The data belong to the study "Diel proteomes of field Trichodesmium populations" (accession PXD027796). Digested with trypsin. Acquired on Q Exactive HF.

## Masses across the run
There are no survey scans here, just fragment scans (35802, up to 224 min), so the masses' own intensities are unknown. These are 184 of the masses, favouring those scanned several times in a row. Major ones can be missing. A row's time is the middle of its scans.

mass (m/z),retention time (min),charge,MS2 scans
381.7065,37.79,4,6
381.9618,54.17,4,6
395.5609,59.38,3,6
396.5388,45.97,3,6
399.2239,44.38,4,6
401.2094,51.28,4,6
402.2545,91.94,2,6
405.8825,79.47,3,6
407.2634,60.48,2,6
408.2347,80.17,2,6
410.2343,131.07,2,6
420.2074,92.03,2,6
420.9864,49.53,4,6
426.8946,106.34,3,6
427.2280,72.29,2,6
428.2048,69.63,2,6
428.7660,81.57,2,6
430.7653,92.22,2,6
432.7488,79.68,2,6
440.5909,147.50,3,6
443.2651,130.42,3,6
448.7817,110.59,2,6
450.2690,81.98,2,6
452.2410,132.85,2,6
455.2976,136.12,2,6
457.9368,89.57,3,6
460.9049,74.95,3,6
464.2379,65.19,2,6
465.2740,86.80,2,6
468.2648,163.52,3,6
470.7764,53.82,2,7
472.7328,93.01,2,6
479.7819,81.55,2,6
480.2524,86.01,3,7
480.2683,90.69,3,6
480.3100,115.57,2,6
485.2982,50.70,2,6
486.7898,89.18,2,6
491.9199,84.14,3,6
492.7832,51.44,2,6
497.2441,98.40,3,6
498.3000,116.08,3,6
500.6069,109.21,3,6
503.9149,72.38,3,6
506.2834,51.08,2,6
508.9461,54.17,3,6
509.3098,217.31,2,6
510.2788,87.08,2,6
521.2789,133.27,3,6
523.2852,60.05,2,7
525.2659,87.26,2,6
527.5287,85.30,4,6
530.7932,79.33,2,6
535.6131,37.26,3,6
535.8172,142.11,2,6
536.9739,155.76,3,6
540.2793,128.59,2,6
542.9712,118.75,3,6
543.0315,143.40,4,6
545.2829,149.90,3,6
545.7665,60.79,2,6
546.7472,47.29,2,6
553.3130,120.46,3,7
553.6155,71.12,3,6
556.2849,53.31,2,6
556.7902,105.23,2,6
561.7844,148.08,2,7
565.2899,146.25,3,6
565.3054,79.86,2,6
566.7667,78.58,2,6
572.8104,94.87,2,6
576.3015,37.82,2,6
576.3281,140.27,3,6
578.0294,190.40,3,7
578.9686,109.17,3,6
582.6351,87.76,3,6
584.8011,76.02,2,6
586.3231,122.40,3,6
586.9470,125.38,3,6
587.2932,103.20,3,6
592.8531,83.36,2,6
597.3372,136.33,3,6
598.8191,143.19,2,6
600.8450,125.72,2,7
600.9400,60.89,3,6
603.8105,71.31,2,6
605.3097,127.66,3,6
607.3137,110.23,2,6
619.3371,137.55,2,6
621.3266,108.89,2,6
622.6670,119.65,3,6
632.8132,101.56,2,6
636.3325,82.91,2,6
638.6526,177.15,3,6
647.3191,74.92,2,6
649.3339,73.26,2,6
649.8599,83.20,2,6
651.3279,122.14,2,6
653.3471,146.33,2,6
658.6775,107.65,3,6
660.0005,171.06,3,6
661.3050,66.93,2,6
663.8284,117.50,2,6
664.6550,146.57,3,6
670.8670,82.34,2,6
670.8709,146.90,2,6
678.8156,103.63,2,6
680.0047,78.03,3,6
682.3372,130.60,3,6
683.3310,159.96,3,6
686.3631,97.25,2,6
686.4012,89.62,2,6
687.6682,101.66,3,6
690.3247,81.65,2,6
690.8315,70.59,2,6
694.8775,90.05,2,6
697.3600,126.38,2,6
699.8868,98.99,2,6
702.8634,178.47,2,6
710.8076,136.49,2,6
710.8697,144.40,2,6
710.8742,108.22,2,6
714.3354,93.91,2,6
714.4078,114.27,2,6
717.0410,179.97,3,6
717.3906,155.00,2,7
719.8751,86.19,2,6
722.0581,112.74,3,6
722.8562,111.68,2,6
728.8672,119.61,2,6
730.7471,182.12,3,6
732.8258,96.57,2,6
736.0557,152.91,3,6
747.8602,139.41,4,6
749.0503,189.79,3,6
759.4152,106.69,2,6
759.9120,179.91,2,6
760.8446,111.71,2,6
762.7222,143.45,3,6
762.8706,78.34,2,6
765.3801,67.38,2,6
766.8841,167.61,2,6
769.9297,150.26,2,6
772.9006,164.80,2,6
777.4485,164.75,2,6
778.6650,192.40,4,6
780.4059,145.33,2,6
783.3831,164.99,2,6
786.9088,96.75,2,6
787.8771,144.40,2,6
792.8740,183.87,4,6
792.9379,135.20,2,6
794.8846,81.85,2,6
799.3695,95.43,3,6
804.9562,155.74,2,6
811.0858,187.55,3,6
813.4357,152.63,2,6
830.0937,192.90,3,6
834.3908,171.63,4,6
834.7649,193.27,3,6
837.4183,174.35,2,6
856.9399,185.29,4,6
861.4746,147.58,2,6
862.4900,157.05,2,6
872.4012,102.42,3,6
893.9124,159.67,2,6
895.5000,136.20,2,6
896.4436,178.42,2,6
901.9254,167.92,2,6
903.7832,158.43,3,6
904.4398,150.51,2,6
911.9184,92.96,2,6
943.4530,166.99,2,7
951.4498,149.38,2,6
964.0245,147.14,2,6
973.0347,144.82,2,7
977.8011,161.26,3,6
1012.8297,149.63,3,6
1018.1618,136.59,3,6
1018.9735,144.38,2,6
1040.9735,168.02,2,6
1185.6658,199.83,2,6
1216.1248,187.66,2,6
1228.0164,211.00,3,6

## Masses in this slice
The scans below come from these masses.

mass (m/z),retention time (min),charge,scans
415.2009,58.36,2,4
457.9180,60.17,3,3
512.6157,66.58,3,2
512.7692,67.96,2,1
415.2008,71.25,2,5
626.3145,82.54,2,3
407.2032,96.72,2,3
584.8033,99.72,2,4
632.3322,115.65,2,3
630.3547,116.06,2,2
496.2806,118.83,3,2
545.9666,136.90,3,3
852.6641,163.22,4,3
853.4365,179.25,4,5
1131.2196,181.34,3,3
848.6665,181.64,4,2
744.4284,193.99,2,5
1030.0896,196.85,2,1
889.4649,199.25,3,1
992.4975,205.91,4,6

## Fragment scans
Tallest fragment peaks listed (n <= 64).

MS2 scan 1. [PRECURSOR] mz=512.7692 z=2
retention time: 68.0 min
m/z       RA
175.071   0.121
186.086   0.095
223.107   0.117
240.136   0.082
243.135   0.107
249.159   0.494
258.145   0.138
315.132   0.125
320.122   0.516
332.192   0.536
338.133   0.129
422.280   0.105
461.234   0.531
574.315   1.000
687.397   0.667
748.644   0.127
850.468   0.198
Likeliest peptide: SSYLIEGQK
Confidence: 99%
Alternatives: -
Assigned peaks:
574.315	y5
687.397	y6
332.192	y3
461.234	y4
320.122	b3-18
850.468	y7
258.145	y2-17
338.133	b3
315.132	internal EGQ
175.071	b2
243.135	internal IE
186.086	internal GQ

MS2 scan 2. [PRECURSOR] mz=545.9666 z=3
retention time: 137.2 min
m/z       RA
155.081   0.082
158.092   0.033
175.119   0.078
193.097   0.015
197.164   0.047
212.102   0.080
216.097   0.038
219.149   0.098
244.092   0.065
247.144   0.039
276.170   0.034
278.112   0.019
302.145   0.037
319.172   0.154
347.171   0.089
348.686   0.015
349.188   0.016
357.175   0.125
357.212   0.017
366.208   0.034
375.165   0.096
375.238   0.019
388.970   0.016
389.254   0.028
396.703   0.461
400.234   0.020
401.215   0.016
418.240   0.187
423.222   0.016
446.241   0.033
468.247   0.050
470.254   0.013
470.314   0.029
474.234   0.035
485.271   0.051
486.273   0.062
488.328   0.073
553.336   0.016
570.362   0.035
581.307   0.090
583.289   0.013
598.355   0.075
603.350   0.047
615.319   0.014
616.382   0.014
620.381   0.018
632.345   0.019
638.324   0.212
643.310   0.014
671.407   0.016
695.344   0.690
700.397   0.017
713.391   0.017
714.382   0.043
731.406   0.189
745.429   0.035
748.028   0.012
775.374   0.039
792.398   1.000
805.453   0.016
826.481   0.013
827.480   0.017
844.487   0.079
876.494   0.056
Likeliest peptide: unassigned

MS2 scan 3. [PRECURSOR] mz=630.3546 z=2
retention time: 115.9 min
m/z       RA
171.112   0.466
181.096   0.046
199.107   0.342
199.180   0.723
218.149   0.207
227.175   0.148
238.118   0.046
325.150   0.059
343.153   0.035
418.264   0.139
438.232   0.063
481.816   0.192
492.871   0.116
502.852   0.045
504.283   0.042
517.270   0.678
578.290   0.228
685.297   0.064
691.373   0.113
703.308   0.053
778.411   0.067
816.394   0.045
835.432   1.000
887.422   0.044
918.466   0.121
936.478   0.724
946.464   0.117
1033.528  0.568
Likeliest peptide: LIPTGSIC(+57.02)SIAK
Confidence: 99%
Alternatives: -
Assigned peaks:
835.432	y8
936.478	y9
199.180	a2
517.270	y10^2
1033.528	y10
171.112	internal PT-28
199.107	internal PT
578.290	y5
218.149	y2
227.175	b2
418.264	y4
918.466	y9-18
691.373	y6
778.411	y7
181.096	internal PT-18

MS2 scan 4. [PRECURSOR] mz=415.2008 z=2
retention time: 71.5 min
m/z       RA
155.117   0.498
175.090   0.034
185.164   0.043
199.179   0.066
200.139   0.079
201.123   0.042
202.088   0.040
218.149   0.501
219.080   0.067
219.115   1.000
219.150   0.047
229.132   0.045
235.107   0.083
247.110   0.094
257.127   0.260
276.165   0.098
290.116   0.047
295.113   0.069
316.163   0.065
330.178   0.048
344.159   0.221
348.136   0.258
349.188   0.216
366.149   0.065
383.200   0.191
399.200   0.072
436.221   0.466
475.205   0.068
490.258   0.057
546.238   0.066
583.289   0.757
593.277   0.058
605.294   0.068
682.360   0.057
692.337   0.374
Likeliest peptide: M(+15.99)VFSMAK
Confidence: 99%
Alternatives: -
Assigned peaks:
219.115	a2
583.289	y5
218.149	y2
436.221	y4
348.136	internal FSM-18
349.188	y3
383.200	precursor-64^2
247.110	b2
235.107	internal FS
200.139	y2-18
219.080	internal SM
366.149	internal FSM
682.360	y6
330.178	b3-64
290.116	internal SMA
201.123	y2-17

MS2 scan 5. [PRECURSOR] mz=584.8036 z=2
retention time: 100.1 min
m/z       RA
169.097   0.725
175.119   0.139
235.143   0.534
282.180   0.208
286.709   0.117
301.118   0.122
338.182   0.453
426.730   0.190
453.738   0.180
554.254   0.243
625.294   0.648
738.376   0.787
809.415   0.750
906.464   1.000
Likeliest peptide: VYPALASEYR
Confidence: 99%
Alternatives: -
Assigned peaks:
906.464	y8
738.376	y6
809.415	y7
169.097	internal PA
625.294	y5
235.143	a2
338.182	y2
554.254	y4
282.180	internal PAL
453.738	y8^2
175.119	y1

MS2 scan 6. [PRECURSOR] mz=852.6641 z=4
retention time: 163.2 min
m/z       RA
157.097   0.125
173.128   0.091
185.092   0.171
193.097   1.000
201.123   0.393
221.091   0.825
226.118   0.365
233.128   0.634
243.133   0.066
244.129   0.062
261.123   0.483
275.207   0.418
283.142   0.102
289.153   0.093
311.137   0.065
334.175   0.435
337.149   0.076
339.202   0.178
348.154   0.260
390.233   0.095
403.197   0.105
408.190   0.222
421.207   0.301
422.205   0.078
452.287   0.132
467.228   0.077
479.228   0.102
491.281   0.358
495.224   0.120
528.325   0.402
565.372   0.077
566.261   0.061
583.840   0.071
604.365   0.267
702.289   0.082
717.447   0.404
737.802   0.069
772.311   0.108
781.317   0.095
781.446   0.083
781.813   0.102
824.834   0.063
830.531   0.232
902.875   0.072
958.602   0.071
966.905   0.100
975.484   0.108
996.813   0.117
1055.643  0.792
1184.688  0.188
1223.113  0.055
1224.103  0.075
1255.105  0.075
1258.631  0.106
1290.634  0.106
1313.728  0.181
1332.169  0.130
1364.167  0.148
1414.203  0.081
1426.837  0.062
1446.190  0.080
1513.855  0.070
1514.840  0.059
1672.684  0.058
Likeliest peptide: GYISPYFATDM(+15.99)ERM(+15.99)EASLEEPQILITDKK
Confidence: 99%
Alternatives: -
Assigned peaks:
193.097	a2
221.091	b2
1055.643	y9
233.128	internal PY-28
261.123	internal PY
334.175	b3
275.207	y2
717.447	y6
528.325	y9^2
201.123	internal IS
226.118	internal PQ
491.281	y4
421.207	b4
604.365	y5
348.154	internal SPY
830.531	y7
408.190	internal PYF
1184.688	y10
1313.728	y11
339.202	internal PQI
185.092	internal SP
1364.167	y23^2
452.287	internal PQIL
1332.169	y23-64^2
157.097	internal SP-28
495.224	internal SPYF
1258.631	y22-64^2
1290.634	y22^2
403.197	b4-18
479.228	internal PYFA
283.142	internal YF-28
390.233	y3
173.128	internal IS-28
565.372	internal PQILI
1255.105	y21^2
583.840	y10-18^2
958.602	y8
1513.855	y13
243.133	internal LE
311.137	internal YF
244.129	internal DK
1223.113	y21-64^2

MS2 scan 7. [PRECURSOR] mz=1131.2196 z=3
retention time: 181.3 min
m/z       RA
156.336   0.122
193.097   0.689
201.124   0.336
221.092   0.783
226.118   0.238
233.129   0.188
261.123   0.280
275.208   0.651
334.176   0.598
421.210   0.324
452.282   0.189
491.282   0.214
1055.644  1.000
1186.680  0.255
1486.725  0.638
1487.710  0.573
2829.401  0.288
Likeliest peptide: GYISPYFATDM(+15.99)ERMEASLEEPQILITDKK
Confidence: 30%
Alternatives: GYISPYFATDMERM(+15.99)EASLEEPQILITDKK, 30%
Assigned peaks, taking the likeliest candidate:
1055.644	y9
221.092	b2
193.097	a2
275.208	y2
334.176	b3
201.124	internal IS
421.210	b4
261.123	internal PY
226.118	internal PQ
491.282	y4
233.129	internal PY-28

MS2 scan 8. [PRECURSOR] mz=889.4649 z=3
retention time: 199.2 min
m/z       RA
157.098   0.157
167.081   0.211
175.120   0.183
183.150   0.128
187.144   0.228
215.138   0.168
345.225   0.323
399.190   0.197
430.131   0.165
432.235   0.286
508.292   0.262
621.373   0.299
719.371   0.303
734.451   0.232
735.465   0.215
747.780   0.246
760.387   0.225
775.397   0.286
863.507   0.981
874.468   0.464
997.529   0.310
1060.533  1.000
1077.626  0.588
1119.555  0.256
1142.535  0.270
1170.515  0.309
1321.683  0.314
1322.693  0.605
Likeliest peptide: RFQPVM(+15.99)VGEPSVDETIEILYGLR with an M+2 precursor
Confidence: 80%
Alternatives: RFQP(+15.99)VMVGEPSVDETIEILYGLR with an M+2 precursor, 15%
Assigned peaks, taking the likeliest candidate:
1060.533	b9
863.507	y7
1322.693	y11 isotope
1077.626	y9
874.468	b7
345.225	y3
1321.683	y11
621.373	y5
432.235	b3
775.397	b6
508.292	y4
734.451	y6
187.144	internal TI-28
399.190	internal PSVD
175.120	y1
215.138	internal TI
157.098	internal VG

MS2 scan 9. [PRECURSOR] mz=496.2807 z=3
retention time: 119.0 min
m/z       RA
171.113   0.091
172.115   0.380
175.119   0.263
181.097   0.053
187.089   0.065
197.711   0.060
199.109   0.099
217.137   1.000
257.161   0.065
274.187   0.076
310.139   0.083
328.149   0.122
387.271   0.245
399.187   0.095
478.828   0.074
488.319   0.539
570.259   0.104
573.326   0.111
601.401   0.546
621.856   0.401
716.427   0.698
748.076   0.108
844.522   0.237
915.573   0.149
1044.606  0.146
Likeliest peptide: no reliable match

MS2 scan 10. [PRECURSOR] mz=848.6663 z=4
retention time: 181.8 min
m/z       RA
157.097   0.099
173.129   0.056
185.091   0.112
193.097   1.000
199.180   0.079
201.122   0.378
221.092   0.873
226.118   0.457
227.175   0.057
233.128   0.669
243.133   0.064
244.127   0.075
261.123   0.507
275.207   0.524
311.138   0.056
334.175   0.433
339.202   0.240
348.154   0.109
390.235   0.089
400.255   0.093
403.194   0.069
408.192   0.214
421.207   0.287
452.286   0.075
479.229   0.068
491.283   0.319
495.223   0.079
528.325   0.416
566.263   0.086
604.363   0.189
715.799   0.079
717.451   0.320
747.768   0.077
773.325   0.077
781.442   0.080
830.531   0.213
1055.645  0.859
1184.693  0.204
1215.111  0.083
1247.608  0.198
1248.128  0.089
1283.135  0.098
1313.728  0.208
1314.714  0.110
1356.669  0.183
Likeliest peptide: GYISPYFATDM(+15.99)ERMEASLEEPQILITDKK
Confidence: 45%
Alternatives: GYISPYFATDMERM(+15.99)EASLEEPQILITDKK, 45%
Assigned peaks, taking the likeliest candidate:
193.097	a2
221.092	b2
1055.645	y9
233.128	internal PY-28
275.207	y2
261.123	internal PY
226.118	internal PQ
334.175	b3
528.325	y9^2
201.122	internal IS
717.451	y6
491.283	y4
421.207	b4
339.202	internal PQI
408.192	internal PYF
830.531	y7
1313.728	y11
1184.693	y10
604.363	y5
185.091	internal SP
348.154	internal SPY
157.097	internal SP-28
390.235	y3
199.180	internal IL-28
495.223	internal SPYF
244.127	internal DK
452.286	internal PQIL
403.194	b4-18
479.229	internal PYFA
243.133	internal LE
227.175	internal IL
173.129	internal IS-28
311.138	internal YF

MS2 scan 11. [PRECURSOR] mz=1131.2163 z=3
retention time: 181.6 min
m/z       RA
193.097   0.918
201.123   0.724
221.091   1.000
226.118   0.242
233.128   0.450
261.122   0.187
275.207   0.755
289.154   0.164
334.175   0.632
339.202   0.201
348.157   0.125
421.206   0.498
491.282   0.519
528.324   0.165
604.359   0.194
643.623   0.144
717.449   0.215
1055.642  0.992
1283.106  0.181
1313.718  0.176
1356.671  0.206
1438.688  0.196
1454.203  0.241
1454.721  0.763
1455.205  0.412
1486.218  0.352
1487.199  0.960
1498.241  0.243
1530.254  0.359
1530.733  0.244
Likeliest peptide: GYISPYFATDM(+15.99)ERMEASLEEPQILITDKK
Confidence: 45%
Alternatives: GYISPYFATDMERM(+15.99)EASLEEPQILITDKK, 40%
Assigned peaks, taking the likeliest candidate:
221.091	b2
1055.642	y9
193.097	a2
275.207	y2
201.123	internal IS
334.175	b3
491.282	y4
421.206	b4
233.128	internal PY-28
1486.218	y25^2
226.118	internal PQ
717.449	y6
339.202	internal PQI
604.359	y5
261.122	internal PY
1313.718	y11
528.324	y9^2
348.157	internal SPY

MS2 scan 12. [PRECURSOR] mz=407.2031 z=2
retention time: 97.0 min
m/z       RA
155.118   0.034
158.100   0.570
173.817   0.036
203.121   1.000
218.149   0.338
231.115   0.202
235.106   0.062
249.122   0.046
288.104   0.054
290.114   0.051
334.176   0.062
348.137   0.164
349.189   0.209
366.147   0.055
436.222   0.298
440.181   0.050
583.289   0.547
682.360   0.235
Relative to scan 4, the neutral mass is about 16.00 Da lighter. Shared peaks include that scan's y2, y3, y4, y5 and y6. Shifted by that mass: scan 4's b2 to 231.115.
Likeliest peptide: MVFSMAK
Confidence: 99%
Alternatives: -
Assigned peaks:
203.121	a2
583.289	y5
218.149	y2
436.222	y4
682.360	y6
349.189	y3
231.115	b2
348.137	internal FSM-18
235.106	internal FS
334.176	internal VFS
366.147	internal FSM
290.114	internal SMA

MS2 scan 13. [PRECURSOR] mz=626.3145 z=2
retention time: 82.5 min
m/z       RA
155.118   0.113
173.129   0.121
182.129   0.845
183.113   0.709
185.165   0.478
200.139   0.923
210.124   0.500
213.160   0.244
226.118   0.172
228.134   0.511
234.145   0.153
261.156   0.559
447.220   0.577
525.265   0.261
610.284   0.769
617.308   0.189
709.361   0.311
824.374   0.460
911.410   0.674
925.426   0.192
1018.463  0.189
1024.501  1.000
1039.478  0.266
Likeliest peptide: QVLSDVYGENK
Confidence: 99%
Alternatives: -
Assigned peaks:
1024.501	y9
200.139	a2
610.284	y5
911.410	y8
447.220	y4
261.156	y2
228.134	b2
210.124	b2-18
185.165	internal VL-28
824.374	y7
709.361	y6
525.265	b5-18
213.160	internal VL
617.308	precursor-18^2

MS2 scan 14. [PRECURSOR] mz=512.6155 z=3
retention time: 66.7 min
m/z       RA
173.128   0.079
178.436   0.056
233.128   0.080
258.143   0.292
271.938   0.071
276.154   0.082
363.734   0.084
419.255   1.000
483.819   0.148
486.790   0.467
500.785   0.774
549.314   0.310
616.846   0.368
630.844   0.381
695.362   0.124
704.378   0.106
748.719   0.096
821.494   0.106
Likeliest peptide: RRPVTVQYPYEK
Confidence: 90%
Alternatives: -
Assigned peaks:
419.255	b7^2
500.785	b8^2
630.844	b10^2
549.314	b9^2
258.143	y2-18
695.362	b11^2
276.154	y2

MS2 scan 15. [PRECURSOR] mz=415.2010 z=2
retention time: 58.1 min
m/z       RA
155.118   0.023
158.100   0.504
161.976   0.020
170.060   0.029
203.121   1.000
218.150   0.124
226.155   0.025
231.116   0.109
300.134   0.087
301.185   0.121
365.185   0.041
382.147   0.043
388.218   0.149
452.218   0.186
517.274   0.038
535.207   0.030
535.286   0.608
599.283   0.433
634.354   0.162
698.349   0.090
Relative to scan 12, the neutral mass is about 16.00 Da heavier. Recurring here: that scan's b2 and y2. Shifted by that mass: that scan's y3 to 365.185, y4 to 452.218, y5 to 599.283, y6 to 698.349.
Likeliest peptide: MVFSM(+15.99)AK
Confidence: 99%
Alternatives: -
Assigned peaks:
203.121	a2
535.286	y5-64
599.283	y5
452.218	y4
634.354	y6-64
388.218	y4-64
218.150	y2
301.185	y3-64
231.116	b2
698.349	y6
365.185	y3

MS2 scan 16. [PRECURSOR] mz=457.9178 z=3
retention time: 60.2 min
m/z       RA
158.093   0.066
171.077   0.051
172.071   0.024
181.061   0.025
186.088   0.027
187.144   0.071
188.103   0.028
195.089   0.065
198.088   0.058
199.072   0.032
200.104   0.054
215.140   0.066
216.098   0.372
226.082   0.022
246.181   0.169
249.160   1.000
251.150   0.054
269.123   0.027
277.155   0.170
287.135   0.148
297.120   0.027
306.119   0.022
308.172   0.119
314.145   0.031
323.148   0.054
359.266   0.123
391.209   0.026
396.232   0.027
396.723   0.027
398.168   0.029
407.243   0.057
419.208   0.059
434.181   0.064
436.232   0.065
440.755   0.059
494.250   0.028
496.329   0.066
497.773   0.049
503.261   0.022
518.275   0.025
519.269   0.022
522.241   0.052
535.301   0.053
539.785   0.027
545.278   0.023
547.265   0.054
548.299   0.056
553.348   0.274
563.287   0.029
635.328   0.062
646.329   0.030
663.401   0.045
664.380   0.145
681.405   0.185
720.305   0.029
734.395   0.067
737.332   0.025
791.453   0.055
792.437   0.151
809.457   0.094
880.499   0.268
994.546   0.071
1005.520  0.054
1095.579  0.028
Likeliest peptide: YLTNAQQGHLVK
Confidence: 99%
Alternatives: -
Assigned peaks:
249.160	a2
216.098	internal TN
553.348	y5
880.499	y8
681.405	y6
277.155	b2
246.181	y2
792.437	y7-17
287.135	internal TNA
664.380	y6-17
359.266	y3
308.172	internal GHL
809.457	y7
994.546	y9
187.144	internal LT-28
496.329	y4
158.093	internal NA-28
215.140	internal LT
436.232	internal QGHL
195.089	internal GH
440.755	y8^2
198.088	internal TN-18
407.243	internal GHLV
548.299	y10^2
323.148	internal QGH
200.104	internal AQ
251.150	internal HL
497.773	y9^2
314.145	internal NAQ
563.287	b5
188.103	internal TN-28
1095.579	y10
186.088	internal NA
396.723	y7-17^2
539.785	y10-17^2
269.123	internal TNA-18
545.278	b5-18

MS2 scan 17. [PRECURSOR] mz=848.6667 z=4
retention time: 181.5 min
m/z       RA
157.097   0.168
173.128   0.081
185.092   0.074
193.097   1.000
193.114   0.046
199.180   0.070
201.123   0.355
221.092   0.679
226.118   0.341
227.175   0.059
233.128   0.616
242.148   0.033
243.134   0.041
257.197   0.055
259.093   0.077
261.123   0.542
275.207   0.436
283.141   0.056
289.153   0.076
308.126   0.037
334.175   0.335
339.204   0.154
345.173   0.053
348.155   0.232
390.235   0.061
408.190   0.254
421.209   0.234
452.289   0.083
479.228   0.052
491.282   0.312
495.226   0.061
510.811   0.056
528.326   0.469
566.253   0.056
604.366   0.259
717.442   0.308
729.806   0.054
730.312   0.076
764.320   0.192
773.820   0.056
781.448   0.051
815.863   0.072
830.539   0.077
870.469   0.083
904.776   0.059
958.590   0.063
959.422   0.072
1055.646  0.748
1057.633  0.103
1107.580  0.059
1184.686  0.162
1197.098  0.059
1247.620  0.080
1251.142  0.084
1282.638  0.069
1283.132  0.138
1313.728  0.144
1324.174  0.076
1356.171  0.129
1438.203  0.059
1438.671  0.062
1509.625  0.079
Against scan 6, the neutral mass is about 15.99 Da lighter. The peaks in common include that scan's y4, y5, y7, y8, y9, y9^2, y10 and y11. Shifted by that mass, divided by the ion's charge: scan 6's y22^2 to 1282.638, y23^2 to 1356.171.
Likeliest peptide: GYISPYFATDM(+15.99)ERMEASLEEPQILITDKK
Confidence: 50%
Alternatives: GYISPYFATDMERM(+15.99)EASLEEPQILITDKK, 50%
Assigned peaks, taking the likeliest candidate:
193.097	a2
1055.646	y9
221.092	b2
233.128	internal PY-28
261.123	internal PY
528.326	y9^2
275.207	y2
201.123	internal IS
226.118	internal PQ
334.175	b3
491.282	y4
604.366	y5
408.190	internal PYF
421.209	b4
348.155	internal SPY
157.097	internal SP-28
1184.686	y10
339.204	internal PQI
1313.728	y11
1283.132	y22^2 isotope
1356.171	y23^2
452.289	internal PQIL
173.128	internal IS-28
259.093	internal EE
830.539	y7
1324.174	y23-64^2
185.092	internal SP
199.180	internal IL-28
1282.638	y22^2
958.590	y8
495.226	internal SPYF
390.235	y3
227.175	internal IL
257.197	y2-18
479.228	internal PYFA
243.134	internal LE
242.148	internal QI

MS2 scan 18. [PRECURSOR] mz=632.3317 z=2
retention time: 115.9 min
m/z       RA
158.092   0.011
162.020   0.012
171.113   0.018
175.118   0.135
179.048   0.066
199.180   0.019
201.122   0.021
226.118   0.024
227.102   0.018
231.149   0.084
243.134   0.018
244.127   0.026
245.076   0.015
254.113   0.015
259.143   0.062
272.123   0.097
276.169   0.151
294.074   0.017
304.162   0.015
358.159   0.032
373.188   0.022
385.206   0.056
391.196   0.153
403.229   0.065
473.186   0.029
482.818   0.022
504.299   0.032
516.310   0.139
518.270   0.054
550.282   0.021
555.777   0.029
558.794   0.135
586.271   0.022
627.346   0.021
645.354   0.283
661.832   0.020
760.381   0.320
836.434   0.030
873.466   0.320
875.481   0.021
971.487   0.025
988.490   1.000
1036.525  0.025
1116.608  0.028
Likeliest peptide: FKDIDELVER
Confidence: 99%
Alternatives: -
Assigned peaks:
988.490	y8
873.466	y7
760.381	y6
645.354	y5
391.196	b3
276.169	b2
516.310	y4
558.794	y9^2
175.118	y1
403.229	y3
259.143	b2-17
358.159	internal IDE
473.186	internal DIDE
244.127	internal KD
373.188	b3-18
550.282	y9-17^2
627.346	y5-18
243.134	internal EL
304.162	y2
245.076	internal DE
158.092	y1-17

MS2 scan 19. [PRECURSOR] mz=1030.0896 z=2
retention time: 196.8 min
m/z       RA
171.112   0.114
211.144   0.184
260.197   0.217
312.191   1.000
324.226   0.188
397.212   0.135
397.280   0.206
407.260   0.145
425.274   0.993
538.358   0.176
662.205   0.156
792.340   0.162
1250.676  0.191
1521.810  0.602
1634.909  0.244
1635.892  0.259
Likeliest peptide: TPLIIGSKEDVALVESFIK
Confidence: 90%
Alternatives: -
Assigned peaks:
312.191	b3
425.274	b4
1521.810	y14
1635.892	b16-17
1634.909	y15
260.197	y2
397.280	a4
324.226	internal PLI
211.144	internal PL
538.358	b5
407.260	y3
171.112	a2

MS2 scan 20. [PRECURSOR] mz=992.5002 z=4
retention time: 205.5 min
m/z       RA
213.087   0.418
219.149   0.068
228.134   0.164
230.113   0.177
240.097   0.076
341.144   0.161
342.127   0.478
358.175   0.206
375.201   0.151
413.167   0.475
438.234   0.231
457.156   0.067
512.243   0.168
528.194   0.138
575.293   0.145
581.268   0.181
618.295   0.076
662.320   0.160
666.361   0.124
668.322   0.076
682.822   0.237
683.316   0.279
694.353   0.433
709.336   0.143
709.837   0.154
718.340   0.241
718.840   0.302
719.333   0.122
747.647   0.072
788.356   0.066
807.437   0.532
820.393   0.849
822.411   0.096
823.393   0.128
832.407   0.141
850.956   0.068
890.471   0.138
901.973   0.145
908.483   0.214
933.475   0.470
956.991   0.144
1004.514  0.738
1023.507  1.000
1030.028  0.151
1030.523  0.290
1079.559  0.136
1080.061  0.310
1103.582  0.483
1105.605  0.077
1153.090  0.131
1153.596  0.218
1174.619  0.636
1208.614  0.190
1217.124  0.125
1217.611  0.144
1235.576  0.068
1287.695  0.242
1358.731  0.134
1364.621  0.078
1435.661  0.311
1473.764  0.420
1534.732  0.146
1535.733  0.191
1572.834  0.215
Likeliest peptide: LSHDQLLTDPDEAVQFVEQTQVDALAVAIGTSHGAYK
Confidence: 99%
Alternatives: -
Assigned peaks:
1023.507	b9
820.393	y8
1004.514	y10
1174.619	y12
807.437	b7
1103.582	y11
342.127	internal PDE
413.167	internal PDEA
933.475	y9
694.353	b6
1473.764	y15
213.087	internal DP
1435.661	b13
1080.061	y21^2 isotope
718.840	b13^2 isotope
1030.523	y20^2 isotope
1287.695	y13
718.340	b13^2
682.822	b12^2
438.234	y4
1153.596	y22^2 isotope
1572.834	y16
908.483	b8
1535.733	b14 isotope
1208.614	y23-17^2
581.268	b5
230.113	internal QT
228.134	internal VQ
662.320	y6
709.837	b13-18^2 isotope
1030.028	y20^2
375.201	internal VQF
1534.732	b14
575.293	y5
956.991	y19-17^2
709.336	b13-18^2
890.471	b8-18
1079.559	y21^2
1358.731	y14
1153.090	y22^2
823.393	b15-17^2
1217.124	y23^2
1364.621	b12
618.295	b11^2
850.956	y17^2
1235.576	b11
457.156	internal DPDE

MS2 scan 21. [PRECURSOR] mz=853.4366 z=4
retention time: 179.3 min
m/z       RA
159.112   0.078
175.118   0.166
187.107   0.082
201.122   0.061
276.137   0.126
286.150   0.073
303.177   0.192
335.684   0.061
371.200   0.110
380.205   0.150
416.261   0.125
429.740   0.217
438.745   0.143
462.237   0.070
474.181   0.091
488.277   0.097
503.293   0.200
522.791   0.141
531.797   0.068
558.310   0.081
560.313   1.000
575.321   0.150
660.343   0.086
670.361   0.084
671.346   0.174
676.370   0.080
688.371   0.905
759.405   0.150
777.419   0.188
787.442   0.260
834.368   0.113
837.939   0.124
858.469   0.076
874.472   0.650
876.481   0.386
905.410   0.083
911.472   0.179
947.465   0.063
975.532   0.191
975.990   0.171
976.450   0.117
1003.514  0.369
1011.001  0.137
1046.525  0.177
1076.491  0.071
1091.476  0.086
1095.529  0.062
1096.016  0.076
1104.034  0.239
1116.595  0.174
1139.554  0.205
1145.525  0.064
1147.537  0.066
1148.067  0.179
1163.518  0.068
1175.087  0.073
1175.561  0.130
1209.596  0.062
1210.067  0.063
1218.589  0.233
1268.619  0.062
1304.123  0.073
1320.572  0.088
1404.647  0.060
Likeliest peptide: M(+15.99)KSVLSTTVASADLAGRFPSGSDLESVQGSLQR
Confidence: 90%
Alternatives: -
Assigned peaks:
560.313	y5
688.371	y6
874.472	y8
1003.514	y9
787.442	y7
1139.554	b23-17^2
503.293	y4
303.177	y2
1148.067	b23^2
671.346	y6-17
1116.595	y10
175.118	y1
575.321	b5
276.137	b2
416.261	y3
670.361	y6-18
187.107	internal SV
159.112	internal SV-28
1304.123	b26-17^2
286.150	y2-17
462.237	b4
201.122	internal LS
335.684	y6-18^2

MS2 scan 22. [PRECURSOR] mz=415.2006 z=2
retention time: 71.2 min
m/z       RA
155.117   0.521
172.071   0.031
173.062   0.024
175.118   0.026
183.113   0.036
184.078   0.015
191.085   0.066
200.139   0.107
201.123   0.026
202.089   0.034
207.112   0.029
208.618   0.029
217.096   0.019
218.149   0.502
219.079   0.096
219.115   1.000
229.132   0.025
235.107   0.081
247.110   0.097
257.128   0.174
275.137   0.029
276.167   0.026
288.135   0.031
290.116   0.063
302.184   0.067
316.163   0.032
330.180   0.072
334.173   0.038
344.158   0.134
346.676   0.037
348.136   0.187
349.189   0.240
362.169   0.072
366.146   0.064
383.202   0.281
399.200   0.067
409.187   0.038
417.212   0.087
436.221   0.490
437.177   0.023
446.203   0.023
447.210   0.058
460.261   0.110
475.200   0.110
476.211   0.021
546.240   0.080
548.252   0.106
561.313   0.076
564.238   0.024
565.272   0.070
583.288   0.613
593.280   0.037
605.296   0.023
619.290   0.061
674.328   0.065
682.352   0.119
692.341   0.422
Same precursor as scan 4 and at about the same time. The peaks in common include that scan's b2, y2, y3, y4, y5 and y6.
Likeliest peptide: M(+15.99)VFSMAK
Confidence: 98%
Alternatives: -
Assigned peaks:
219.115	a2
583.288	y5
218.149	y2
436.221	y4
383.202	precursor-64^2
349.189	y3
348.136	internal FSM-18
682.352	y6
200.139	y2-18
548.252	b5-64
247.110	b2
219.079	internal SM
417.212	b4-64
235.107	internal FS
330.180	b3-64
191.085	internal SM-28
366.146	internal FSM
290.116	internal SMA
619.290	b6-64
334.173	internal VFS
183.113	b2-64
316.163	internal VFS-18
207.112	internal FS-28
201.123	y2-17
217.096	internal FS-18

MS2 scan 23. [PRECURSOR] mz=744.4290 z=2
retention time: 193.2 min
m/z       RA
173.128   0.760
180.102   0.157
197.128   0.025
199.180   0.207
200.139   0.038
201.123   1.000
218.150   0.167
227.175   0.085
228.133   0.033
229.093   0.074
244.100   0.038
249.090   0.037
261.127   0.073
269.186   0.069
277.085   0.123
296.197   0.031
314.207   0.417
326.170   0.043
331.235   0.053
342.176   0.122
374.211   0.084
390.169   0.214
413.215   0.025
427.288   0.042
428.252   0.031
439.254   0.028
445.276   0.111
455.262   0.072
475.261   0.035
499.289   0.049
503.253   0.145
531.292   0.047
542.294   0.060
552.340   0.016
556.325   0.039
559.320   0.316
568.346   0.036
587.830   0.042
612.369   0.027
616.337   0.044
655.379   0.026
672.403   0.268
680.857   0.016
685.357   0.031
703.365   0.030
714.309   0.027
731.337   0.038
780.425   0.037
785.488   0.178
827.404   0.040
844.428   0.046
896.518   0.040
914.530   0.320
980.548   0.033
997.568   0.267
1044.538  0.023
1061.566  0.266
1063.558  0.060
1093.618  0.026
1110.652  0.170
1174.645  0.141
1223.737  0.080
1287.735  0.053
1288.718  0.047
Likeliest peptide: TVIIM(+15.99)ELINNIAK
Confidence: 70%
Alternatives: TVLIM(+15.99)ELINNIAK, 30%
Assigned peaks, taking the likeliest candidate:
201.123	b2
173.128	a2
314.207	b3
914.530	y8
559.320	y5
672.403	y6
997.568	y9-64
1061.566	y9
390.169	internal IM(+15.99)E
199.180	internal II-28
785.488	y7
1110.652	y10-64
218.150	y2
503.253	internal IIM(+15.99)E
1174.645	y10
277.085	internal M(+15.99)E
342.176	internal INN
445.276	y4
227.175	internal II
374.211	internal IIM(+15.99)
1223.737	y11-64
229.093	internal NN
261.127	internal IM(+15.99)
455.262	internal LINN
542.294	y5-17
331.235	y3
1287.735	y11
499.289	y9-64^2
531.292	y9^2
427.288	b4
587.830	y10^2
896.518	y8-18
200.139	y2-18
249.090	internal M(+15.99)E-28
228.133	internal IN
296.197	b3-18
428.252	y4-17
685.357	b6-18
703.365	b6
1093.618	b10-64
655.379	y6-17
413.215	internal NNIA
1044.538	y9-17

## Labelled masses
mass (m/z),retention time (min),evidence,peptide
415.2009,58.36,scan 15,MVFSM(+15.99)AK
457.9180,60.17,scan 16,YLTNAQQGHLVK
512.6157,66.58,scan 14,RRPVTVQYPYEK
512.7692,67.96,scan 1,SSYLIEGQK
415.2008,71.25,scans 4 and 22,M(+15.99)VFSMAK
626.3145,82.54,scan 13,QVLSDVYGENK
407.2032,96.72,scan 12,MVFSMAK
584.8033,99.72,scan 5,VYPALASEYR
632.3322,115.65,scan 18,FKDIDELVER
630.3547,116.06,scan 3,LIPTGSIC(+57.02)SIAK
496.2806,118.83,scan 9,no label
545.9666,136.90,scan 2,no label
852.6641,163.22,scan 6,GYISPYFATDM(+15.99)ERM(+15.99)EASLEEPQILITDKK
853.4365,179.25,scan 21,M(+15.99)KSVLSTTVASADLAGRFPSGSDLESVQGSLQR
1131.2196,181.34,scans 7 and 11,GYISPYFATDM(+15.99)ERMEASLEEPQILITDKK (site uncertain)
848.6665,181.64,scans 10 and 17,GYISPYFATDM(+15.99)ERMEASLEEPQILITDKK (site uncertain)
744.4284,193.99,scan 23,TVIIM(+15.99)ELINNIAK (I or L uncertain)
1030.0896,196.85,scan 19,TPLIIGSKEDVALVESFIK
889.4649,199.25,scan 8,RFQPVM(+15.99)VGEPSVDETIEILYGLR with an M+2 precursor (site uncertain)
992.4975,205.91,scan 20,LSHDQLLTDPDEAVQFVEQTQVDALAVAIGTSHGAYK